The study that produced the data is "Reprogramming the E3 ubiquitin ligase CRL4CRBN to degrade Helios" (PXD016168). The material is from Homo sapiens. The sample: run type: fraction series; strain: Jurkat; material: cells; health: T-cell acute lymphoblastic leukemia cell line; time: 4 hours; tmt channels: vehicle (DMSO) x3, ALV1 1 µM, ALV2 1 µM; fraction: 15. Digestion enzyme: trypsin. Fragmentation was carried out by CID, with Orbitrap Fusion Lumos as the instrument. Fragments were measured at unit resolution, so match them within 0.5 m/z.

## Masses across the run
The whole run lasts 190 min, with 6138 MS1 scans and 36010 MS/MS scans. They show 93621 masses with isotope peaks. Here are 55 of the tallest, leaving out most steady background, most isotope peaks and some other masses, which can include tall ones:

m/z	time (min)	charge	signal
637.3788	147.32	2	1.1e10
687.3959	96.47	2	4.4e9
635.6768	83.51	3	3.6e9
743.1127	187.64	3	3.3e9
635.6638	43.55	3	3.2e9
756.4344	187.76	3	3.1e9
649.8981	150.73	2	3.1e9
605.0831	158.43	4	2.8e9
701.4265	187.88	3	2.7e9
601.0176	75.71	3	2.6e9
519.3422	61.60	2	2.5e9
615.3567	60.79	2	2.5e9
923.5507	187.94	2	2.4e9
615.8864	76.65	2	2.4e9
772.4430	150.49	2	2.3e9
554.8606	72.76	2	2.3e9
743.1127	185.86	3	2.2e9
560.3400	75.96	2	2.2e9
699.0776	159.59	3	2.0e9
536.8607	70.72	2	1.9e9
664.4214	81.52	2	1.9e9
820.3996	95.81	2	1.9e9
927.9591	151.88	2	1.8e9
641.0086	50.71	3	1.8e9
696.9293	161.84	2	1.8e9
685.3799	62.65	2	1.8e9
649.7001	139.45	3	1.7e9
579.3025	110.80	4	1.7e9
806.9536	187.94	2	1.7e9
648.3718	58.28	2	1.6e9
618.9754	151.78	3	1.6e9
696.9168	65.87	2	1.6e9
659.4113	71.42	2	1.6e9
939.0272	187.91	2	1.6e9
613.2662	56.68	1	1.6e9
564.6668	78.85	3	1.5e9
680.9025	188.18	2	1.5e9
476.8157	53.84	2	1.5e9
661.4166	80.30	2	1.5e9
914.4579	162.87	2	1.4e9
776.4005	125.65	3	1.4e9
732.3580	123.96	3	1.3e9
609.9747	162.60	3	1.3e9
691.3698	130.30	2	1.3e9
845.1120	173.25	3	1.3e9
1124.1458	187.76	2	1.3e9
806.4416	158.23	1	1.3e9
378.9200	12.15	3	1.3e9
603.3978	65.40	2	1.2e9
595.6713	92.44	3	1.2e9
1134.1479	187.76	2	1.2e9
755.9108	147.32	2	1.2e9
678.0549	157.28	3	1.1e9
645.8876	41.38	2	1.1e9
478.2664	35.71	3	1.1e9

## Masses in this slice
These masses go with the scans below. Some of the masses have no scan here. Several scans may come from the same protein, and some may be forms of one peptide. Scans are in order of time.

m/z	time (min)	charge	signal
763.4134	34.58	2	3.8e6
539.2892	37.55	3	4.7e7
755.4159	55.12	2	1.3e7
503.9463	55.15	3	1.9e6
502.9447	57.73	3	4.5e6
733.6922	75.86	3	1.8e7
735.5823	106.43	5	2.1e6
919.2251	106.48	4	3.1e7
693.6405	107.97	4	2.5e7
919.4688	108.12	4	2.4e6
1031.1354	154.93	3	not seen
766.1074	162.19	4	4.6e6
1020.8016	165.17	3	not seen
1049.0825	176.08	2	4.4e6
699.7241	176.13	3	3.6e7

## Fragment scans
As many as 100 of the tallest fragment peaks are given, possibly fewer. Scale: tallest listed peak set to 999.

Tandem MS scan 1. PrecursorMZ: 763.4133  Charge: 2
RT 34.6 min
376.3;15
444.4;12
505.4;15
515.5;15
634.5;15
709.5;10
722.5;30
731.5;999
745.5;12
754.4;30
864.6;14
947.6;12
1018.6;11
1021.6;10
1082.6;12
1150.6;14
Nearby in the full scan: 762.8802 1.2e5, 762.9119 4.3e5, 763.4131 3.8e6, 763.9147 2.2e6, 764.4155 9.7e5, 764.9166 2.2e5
Putative peptide: (+229.16)-TLAM(+15.99)TEEEK(+229.16), probability 90%
From: Elongation factor Tu, mitochondrial (TUFM, P49411)
Ions assigned:
  376.3 y_1
  444.4 b_2
  505.4 y_2
  515.5 b_3
  754.4 precursor-H2O^2
  1021.6 b_7
  1150.6 b_8

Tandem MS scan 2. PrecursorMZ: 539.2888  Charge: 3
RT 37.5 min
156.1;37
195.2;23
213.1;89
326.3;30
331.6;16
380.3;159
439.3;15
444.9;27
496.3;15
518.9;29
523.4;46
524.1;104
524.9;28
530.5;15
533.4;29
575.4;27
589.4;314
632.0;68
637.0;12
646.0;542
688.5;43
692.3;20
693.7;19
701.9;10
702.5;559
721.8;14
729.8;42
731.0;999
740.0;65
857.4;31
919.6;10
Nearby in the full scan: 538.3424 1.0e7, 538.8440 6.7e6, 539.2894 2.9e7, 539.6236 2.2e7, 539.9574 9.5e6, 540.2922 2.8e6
Putative peptide: (+229.16)-K(+229.16)GDEC(+57.02)ELLGH, probability 99%
From: Elongation factor Tu, mitochondrial (TUFM, P49411)
Ions assigned:
  156.1 y_1
  195.2 y_2-H2O
  213.1 y_2
  326.3 y_3
  380.3 b_3^2
  439.3 y_4
  444.9 b_4^2
  533.4 precursor-H2O^3
  589.4 b_6^2
  646.0 b_7^2
  702.5 b_8^2
  731.0 b_9^2
  857.4 y_7

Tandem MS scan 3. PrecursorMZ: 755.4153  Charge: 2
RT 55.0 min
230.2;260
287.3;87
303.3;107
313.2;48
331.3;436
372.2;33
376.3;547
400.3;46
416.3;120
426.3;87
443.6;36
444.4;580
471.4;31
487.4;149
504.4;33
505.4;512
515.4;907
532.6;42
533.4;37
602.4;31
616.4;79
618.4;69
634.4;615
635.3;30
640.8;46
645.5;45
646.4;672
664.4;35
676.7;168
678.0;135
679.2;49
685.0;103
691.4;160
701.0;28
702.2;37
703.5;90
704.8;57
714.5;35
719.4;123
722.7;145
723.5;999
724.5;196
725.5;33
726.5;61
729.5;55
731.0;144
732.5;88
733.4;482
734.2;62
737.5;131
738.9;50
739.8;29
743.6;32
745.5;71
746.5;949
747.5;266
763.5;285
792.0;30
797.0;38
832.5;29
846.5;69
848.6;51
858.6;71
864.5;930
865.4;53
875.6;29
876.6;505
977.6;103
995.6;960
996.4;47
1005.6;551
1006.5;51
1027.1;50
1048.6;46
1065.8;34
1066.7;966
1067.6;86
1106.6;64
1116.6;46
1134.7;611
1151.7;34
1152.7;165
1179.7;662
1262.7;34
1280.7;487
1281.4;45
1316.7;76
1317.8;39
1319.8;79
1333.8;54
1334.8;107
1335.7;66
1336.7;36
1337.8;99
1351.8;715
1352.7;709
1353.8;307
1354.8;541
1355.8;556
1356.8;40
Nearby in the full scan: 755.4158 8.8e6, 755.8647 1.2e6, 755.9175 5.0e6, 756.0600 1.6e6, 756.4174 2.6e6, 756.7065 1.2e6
Against scan 1, the neutral mass is about 16.00 Da lighter. Recurring here: scan 1's b_2, b_3, y_1 and y_2. Shifted by that mass: that scan's b_7 to 1005.6, b_8 to 1134.7.
Putative peptide: (+229.16)-TLAMTEEEK(+229.16), probability 99%
From: Elongation factor Tu, mitochondrial (TUFM, P49411)
Ions assigned:
  303.3 a_1
  331.3 b_1
  376.3 y_1
  416.3 a_2
  426.3 b_2-H2O
  444.4 b_2
  487.4 a_3 or y_2-H2O
  505.4 y_2
  515.4 b_3
  616.4 y_3-H2O
  634.4 y_3
  635.3 y_3 iso1
  646.4 b_4
  729.5 b_5-H2O
  745.5 y_4-H2O
  746.5 precursor-H2O^2
  763.5 y_4
  846.5 y_5-H2O
  848.6 a_6
  858.6 b_6-H2O
  864.5 y_5
  865.4 y_5 iso1
  876.6 b_6
  977.6 y_6-H2O or a_7
  995.6 y_6
  996.4 y_6 iso1
  1005.6 b_7
  1006.5 b_7 iso1
  1048.6 y_7-H2O
  1066.7 y_7
  1067.6 y_7 iso1
  1106.6 a_8
  1116.6 b_8-H2O
  1134.7 b_8
  1179.7 y_8

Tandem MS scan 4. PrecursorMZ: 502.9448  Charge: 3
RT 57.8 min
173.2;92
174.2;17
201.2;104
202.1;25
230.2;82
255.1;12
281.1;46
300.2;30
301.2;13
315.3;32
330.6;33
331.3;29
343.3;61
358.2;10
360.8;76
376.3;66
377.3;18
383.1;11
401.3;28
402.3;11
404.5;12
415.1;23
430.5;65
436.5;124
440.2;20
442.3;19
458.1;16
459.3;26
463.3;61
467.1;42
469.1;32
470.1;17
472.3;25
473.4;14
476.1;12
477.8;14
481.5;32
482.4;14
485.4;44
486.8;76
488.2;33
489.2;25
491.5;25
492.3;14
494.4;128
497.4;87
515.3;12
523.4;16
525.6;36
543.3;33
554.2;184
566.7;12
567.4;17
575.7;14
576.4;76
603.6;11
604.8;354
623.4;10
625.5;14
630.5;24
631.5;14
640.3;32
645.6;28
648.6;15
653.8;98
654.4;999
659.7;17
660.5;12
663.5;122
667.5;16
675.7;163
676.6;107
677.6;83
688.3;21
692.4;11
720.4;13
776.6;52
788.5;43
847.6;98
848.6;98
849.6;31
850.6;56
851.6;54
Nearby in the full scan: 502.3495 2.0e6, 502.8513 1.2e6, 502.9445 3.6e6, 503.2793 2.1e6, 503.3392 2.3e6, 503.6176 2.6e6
Putative peptide: TVVTGIEM(+15.99)FHK(+229.16), probability 99%
From: Elongation factor Tu, mitochondrial (TUFM, P49411)
Ions assigned:
  173.2 a_2
  201.2 b_2
  300.2 b_3
  376.3 y_1
  377.3 y_1 iso1
  401.3 b_4
  436.5 y_9^3
  554.2 y_7^2
  604.8 y_8^2
  653.8 y_9^2
  847.6 b_8

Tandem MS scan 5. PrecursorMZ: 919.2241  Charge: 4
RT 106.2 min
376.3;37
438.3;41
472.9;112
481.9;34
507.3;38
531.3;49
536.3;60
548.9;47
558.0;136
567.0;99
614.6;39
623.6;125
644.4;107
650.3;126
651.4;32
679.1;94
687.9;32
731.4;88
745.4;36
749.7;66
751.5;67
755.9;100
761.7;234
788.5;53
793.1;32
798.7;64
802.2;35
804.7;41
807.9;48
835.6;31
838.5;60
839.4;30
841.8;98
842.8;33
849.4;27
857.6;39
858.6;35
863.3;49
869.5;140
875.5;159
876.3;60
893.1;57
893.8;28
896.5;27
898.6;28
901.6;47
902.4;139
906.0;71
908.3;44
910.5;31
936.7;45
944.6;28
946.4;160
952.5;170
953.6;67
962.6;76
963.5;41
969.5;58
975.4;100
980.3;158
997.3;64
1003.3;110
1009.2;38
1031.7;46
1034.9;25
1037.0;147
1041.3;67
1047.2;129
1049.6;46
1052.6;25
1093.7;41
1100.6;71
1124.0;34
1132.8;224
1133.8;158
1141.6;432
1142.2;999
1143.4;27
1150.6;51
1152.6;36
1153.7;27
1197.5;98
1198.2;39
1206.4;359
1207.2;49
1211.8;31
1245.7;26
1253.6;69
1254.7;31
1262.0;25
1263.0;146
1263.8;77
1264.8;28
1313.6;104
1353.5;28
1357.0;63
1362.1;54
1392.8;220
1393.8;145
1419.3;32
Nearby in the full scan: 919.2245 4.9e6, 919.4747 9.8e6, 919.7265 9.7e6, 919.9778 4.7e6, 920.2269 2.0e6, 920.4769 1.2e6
Putative peptide: (+229.16)-TAELSGSSSTLEPIISSSAHHVTTVNSTNC(+57.02)K(+229.16), probability 99%
From: Nuclear pore complex protein Nup153 (NUP153, P49790)
Ions assigned:
  376.3 y_1
  531.3 b_3
  536.3 y_2
  644.4 b_4
  650.3 y_3
  651.4 y_3 iso1
  731.4 b_5
  751.5 y_4
  761.7 y_19^3
  788.5 b_6
  838.5 y_5
  839.4 y_5 iso1
  841.8 b_23^3
  875.5 b_7
  902.4 b_16^2 or b_25-H2O^3
  946.4 b_26^3
  952.5 y_6
  953.6 y_6 iso1
  962.6 b_8
  963.5 b_8 iso1
  975.4 b_27^3
  980.3 y_16^2 or b_18-H2O^2
  1037.0 y_17^2
  1047.2 b_29^3
  1049.6 b_9
  1132.8 y_19-H2O^2
  1141.6 y_19^2
  1150.6 b_10
  1152.6 y_8
  1153.7 y_8 iso1
  1206.4 y_20^2
  1245.7 b_11-H2O
  1263.0 y_21^2
  1313.6 y_22^2
  1392.8 b_12
  1393.8 b_12 iso1

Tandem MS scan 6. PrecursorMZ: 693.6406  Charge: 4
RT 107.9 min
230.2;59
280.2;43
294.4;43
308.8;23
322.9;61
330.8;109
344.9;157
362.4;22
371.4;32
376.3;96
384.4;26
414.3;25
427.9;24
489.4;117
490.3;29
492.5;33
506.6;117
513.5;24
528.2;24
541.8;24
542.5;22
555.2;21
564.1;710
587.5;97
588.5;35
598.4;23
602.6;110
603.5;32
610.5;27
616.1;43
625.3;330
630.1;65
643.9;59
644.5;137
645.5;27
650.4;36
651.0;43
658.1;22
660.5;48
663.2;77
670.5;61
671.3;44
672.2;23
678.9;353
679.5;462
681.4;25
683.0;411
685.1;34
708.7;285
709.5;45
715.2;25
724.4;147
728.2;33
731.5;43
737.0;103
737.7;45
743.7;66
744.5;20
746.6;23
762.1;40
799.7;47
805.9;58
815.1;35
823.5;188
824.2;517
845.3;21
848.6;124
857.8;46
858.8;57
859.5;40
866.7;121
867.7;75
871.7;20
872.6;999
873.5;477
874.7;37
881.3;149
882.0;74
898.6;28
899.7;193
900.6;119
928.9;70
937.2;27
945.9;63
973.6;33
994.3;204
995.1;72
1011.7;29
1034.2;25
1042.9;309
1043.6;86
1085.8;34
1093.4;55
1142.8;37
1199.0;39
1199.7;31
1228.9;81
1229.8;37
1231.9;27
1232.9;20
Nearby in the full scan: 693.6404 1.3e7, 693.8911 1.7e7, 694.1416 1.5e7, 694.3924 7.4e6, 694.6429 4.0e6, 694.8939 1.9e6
Putative peptide: (+229.16)-K(+229.16)TPPEDC(+57.02)EGPFRPAEILK(+229.16), probability 99%
From: Nuclear pore complex protein Nup153 (NUP153, P49790)
Ions assigned:
  344.9 b_2^2
  376.3 y_1
  489.4 y_2
  490.3 y_2 iso1
  506.6 b_5^2
  564.1 b_6^2
  587.5 b_1
  588.5 b_1 iso1
  602.6 y_3
  603.5 y_3 iso1
  625.3 b_12^3
  660.5 a_2
  678.9 y_10^2
  708.7 b_8^2
  724.4 b_15^3
  731.5 y_4
  737.0 b_9^2
  743.7 y_11^2
  823.5 y_12^2
  881.3 y_13^2
  899.7 y_6
  900.6 y_6 iso1
  994.3 y_15^2
  1011.7 b_5
  1042.9 y_16^2

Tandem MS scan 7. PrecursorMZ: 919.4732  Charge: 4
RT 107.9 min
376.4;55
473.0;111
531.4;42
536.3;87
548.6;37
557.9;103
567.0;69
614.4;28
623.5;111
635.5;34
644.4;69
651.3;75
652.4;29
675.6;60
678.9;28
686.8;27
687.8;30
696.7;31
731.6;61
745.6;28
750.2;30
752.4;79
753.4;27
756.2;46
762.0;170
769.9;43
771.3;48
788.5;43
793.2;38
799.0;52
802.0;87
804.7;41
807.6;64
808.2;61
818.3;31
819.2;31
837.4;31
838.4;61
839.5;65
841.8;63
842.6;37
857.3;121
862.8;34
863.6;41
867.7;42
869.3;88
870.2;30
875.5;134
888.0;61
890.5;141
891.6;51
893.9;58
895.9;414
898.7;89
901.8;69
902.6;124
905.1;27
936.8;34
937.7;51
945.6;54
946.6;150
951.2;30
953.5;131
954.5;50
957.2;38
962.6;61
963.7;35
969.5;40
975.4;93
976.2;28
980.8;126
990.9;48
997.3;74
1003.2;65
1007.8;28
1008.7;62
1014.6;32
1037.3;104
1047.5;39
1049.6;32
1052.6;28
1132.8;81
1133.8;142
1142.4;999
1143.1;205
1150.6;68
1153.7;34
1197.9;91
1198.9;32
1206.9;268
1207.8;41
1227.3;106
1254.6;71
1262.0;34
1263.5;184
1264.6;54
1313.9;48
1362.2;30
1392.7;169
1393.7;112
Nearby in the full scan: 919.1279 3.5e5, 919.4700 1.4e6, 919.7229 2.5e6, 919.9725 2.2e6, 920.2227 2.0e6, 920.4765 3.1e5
Against scan 5, the neutral mass is about 1.00 Da heavier. Shared peaks include scan 5's b_9, b_10, b_12, b_27^3, y_1, y_2, y_17^2 and y_19^3.
Putative peptide: (+229.16)-TAELSGSSSTLEPIISSSAHHVTTVNSTN(+0.98)C(+57.02)K(+229.16), probability 95%
From: Nuclear pore complex protein Nup153 (NUP153, P49790)
Ions assigned:
  376.4 y_1
  531.4 b_3
  536.3 y_2
  644.4 b_4
  651.3 y_3
  652.4 y_3 iso1
  752.4 y_4
  753.4 y_4 iso1
  762.0 y_19^3
  788.5 b_6
  802.0 b_14^2 or b_22-H2O^3
  839.5 y_5
  857.3 b_7-H2O
  875.5 b_7
  953.5 y_6
  954.5 y_6 iso1
  962.6 b_8
  963.7 b_8 iso1
  975.4 b_27^3
  980.8 y_16^2
  1037.3 y_17^2
  1049.6 b_9
  1052.6 y_7
  1142.4 y_19^2
  1150.6 b_10
  1153.7 y_8
  1206.9 y_20^2
  1254.6 y_9
  1263.5 y_21^2 or b_11
  1392.7 b_12
  1393.7 b_12 iso1

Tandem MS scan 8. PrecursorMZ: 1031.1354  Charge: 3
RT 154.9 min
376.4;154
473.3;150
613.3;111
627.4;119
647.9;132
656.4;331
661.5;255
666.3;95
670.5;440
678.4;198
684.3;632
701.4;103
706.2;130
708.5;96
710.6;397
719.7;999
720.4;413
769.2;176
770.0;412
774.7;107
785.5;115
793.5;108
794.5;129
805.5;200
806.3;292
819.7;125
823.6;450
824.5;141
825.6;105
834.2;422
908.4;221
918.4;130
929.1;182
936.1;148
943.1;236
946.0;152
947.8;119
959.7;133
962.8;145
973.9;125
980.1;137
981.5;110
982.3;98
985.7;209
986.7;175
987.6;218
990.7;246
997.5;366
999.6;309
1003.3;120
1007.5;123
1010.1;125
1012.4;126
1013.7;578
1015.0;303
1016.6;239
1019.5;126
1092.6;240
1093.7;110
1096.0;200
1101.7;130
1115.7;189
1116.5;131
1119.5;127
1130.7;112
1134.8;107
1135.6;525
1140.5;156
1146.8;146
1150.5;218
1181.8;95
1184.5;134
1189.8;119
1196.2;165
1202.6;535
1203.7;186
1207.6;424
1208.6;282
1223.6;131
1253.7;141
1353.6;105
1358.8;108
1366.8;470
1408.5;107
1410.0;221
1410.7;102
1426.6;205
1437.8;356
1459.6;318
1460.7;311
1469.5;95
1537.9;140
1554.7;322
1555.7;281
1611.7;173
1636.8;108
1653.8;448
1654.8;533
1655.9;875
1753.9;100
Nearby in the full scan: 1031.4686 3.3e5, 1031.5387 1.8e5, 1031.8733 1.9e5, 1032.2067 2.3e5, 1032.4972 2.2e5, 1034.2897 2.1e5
Putative peptide: (+229.16)-EYWDYESHVVEW(+31.99)GNQDDYQLVR, probability 90%
From: Casein kinase II subunit alpha (CSNK2A1, P68400) (or a close relative)
Ions assigned:
  670.5 b_8^2
  678.4 y_5
  708.5 b_3
  793.5 y_6
  805.5 b_4-H2O
  823.6 b_4
  824.5 b_4 iso1
  834.2 b_11^2
  908.4 y_7
  943.1 b_12^2
  1019.5 y_8-NH3 or b_14-H2O^2
  1092.6 b_15^2
  1115.7 b_6
  1150.5 y_9
  1202.6 b_7
  1203.7 b_7 iso1
  1207.6 y_10
  1208.6 y_10 iso1
  1410.0 b_20^2
  1459.6 b_21^2
  1537.9 b_10
  1554.7 y_12
  1555.7 y_12 iso1
  1653.8 y_13
  1654.8 y_13 iso1

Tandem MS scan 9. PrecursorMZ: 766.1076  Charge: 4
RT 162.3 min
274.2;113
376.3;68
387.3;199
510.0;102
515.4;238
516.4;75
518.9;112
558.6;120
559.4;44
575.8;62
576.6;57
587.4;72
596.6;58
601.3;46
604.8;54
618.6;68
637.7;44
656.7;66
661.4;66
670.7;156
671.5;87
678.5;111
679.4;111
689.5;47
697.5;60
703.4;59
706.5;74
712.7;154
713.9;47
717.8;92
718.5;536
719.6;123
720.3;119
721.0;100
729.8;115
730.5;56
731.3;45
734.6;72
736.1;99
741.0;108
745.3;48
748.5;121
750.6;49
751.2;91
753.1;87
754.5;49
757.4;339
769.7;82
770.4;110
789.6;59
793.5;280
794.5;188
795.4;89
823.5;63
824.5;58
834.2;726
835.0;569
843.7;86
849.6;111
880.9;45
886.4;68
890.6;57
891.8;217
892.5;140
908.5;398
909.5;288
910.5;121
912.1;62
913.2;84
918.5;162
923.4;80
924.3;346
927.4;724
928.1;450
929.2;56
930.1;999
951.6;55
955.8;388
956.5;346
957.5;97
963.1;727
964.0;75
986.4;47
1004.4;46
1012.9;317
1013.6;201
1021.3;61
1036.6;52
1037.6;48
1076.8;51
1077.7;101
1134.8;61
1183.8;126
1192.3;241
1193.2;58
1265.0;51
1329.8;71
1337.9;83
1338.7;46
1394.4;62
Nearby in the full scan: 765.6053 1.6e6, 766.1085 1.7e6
Putative peptide: (+229.16)-EYWDYESHVVEWGNQDDYQLVR with an M+2 precursor, probability 95%
From: Casein kinase II subunit alpha (CSNK2A1, P68400) (or a close relative)
Ions assigned:
  274.2 y_2
  387.3 y_3
  515.4 y_4
  516.4 y_4 iso1
  518.9 y_8^2
  575.8 y_9^2
  670.7 b_8^2
  678.5 y_5
  697.5 y_11^2
  753.1 y_12-H2O^2
  769.7 b_10^2
  793.5 y_6
  823.5 b_4
  834.2 b_11^2
  908.5 y_7
  909.5 y_7 iso1
  927.4 b_12^2
  955.8 b_13^2
  986.4 b_5
  1012.9 b_14^2
  1036.6 y_8
  1076.8 b_15^2

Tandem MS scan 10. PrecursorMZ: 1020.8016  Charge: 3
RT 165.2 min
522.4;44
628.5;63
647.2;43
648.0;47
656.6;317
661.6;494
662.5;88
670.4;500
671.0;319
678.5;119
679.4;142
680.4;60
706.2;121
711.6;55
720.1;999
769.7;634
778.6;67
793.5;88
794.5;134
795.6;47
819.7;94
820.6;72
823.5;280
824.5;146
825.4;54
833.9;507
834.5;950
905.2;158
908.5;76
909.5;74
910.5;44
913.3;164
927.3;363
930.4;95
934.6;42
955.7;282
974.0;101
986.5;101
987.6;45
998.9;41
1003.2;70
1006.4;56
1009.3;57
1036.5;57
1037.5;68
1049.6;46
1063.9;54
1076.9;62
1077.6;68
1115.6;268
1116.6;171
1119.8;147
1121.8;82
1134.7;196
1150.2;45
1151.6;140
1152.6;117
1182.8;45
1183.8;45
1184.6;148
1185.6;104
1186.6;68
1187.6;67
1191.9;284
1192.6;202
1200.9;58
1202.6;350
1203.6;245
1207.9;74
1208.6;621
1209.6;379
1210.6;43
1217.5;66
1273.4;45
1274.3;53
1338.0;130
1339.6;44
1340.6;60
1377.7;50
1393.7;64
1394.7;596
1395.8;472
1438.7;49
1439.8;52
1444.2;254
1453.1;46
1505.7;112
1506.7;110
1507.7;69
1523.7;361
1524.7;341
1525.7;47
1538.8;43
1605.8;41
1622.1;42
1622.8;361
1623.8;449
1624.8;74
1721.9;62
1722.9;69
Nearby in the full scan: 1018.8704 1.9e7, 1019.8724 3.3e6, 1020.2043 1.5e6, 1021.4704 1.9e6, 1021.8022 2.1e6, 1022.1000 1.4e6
Compared with scan 8, this peptide measures about 31.00 Da lighter. Recurring here: that scan's b_4, b_6, b_7, b_8^2 and b_11^2. Shifted by that mass, divided by the ion's charge: that scan's b_12^2 to 927.3, y_12 to 1523.7, y_13 to 1622.8.
Putative peptide: (+229.16)-EYWDYESHVVEWGNQDDYQ(+0.98)LVR, probability 55% / (+229.16)-EYWDYESHVVEWGN(+0.98)QDDYQLVR, probability 25% / (+229.16)-EYWDYESHVVEWGNQ(+0.98)DDYQLVR, probability 10%
Same sequence; the site is what is uncertain.
From: Casein kinase II subunit alpha (CSNK2A1, P68400) (or a close relative)
Ions assigned for the leading candidate:
  522.4 b_2
  670.4 b_8^2
  679.4 y_5
  720.1 b_9^2
  769.7 b_10^2
  794.5 y_6
  795.6 y_6 iso1
  823.5 b_4
  824.5 b_4 iso1
  833.9 b_11^2
  927.3 b_12^2
  930.4 y_15^2
  955.7 b_13^2
  986.5 b_5
  987.6 b_5 iso1
  1037.5 y_8
  1115.6 b_6
  1116.6 b_6 iso1
  1119.8 y_18^2
  1151.6 y_9
  1152.6 y_9 iso1
  1184.6 b_7-H2O
  1185.6 b_7-H2O iso1
  1191.9 b_17^2
  1202.6 b_7
  1203.6 b_7 iso1
  1208.6 y_10
  1209.6 y_10 iso1
  1338.0 b_19^2
  1339.6 b_8
  1377.7 y_11-NH3
  1394.7 y_11
  1395.8 y_11 iso1
  1438.7 b_9
  1439.8 b_9 iso1
  1505.7 y_12-H2O
  1506.7 y_12-H2O iso1
  1523.7 y_12
  1524.7 y_12 iso1
  1605.8 y_13-NH3
  1622.8 y_13
  1623.8 y_13 iso1
  1721.9 y_14
  1722.9 y_14 iso1

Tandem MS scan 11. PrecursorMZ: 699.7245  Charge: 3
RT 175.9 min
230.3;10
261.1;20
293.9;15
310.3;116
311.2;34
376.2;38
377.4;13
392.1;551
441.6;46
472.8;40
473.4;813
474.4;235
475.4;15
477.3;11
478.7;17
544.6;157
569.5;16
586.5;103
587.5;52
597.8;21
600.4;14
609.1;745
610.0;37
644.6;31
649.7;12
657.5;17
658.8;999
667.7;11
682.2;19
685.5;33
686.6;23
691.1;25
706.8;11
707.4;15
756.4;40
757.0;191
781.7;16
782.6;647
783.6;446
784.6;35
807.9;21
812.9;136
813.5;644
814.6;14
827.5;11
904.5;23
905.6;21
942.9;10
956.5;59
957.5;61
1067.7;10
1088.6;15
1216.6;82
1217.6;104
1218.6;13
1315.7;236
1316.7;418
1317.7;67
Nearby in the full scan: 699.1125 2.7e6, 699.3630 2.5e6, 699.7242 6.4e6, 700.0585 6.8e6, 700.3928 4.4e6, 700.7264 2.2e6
Putative peptide: (+229.16)-PLEEEEMEVPVLPK(+229.16), probability 99%
From: Nuclear pore complex protein Nup153 (NUP153, P49790)
Ions assigned:
  376.2 y_1
  377.4 y_1 iso1
  392.1 y_5^2
  441.6 y_6^2
  473.4 y_2
  474.4 y_2 iso1
  544.6 b_7^2
  586.5 y_3
  587.5 y_3 iso1
  609.1 b_8^2
  658.8 b_9^2
  685.5 y_4
  782.6 y_5
  812.9 b_12^2
  827.5 b_5
  956.5 b_6
  1216.6 b_8
  1315.7 b_9

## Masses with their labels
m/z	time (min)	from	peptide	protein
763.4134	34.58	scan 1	(+229.16)-TLAM(+15.99)TEEEK(+229.16)	TUFM
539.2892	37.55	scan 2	(+229.16)-K(+229.16)GDEC(+57.02)ELLGH	TUFM
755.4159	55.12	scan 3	(+229.16)-TLAMTEEEK(+229.16)	TUFM
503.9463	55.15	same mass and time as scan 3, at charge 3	(+229.16)-TLAMTEEEK(+229.16)	TUFM
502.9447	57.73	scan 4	TVVTGIEM(+15.99)FHK(+229.16)	TUFM
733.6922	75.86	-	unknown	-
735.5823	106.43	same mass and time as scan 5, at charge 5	(+229.16)-TAELSGSSSTLEPIISSSAHHVTTVNSTNC(+57.02)K(+229.16)	NUP153
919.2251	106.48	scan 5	(+229.16)-TAELSGSSSTLEPIISSSAHHVTTVNSTNC(+57.02)K(+229.16)	NUP153
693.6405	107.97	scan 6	(+229.16)-K(+229.16)TPPEDC(+57.02)EGPFRPAEILK(+229.16)	NUP153
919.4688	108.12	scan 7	(+229.16)-TAELSGSSSTLEPIISSSAHHVTTVNSTN(+0.98)C(+57.02)K(+229.16)	NUP153
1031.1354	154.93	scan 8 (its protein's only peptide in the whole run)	(+229.16)-EYWDYESHVVEW(+31.99)GNQDDYQLVR	CSNK2A1 (or a close relative) (rests on one peptide)
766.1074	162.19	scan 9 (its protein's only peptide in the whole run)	(+229.16)-EYWDYESHVVEWGNQDDYQLVR with an M+2 precursor	CSNK2A1 (or a close relative) (rests on one peptide)
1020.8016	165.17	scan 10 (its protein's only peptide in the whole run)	(+229.16)-EYWDYESHVVEWGNQDDYQ(+0.98)LVR (site uncertain)	CSNK2A1 (or a close relative) (rests on one peptide)
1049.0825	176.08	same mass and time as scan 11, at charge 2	(+229.16)-PLEEEEMEVPVLPK(+229.16)	NUP153
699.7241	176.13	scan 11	(+229.16)-PLEEEEMEVPVLPK(+229.16)	NUP153

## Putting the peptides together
- Scans 1, 2, 3 and 4: 3 peptides of Elongation factor Tu, mitochondrial (TUFM, P49411). These scans cover residues 289-298, 304-314 and 442-450 of its 455 residues.
- Scans 5, 6, 7 and 11: 3 peptides of Nuclear pore complex protein Nup153 (NUP153, P49790). These scans cover residues 461-474 and 556-604 of its 1475 residues.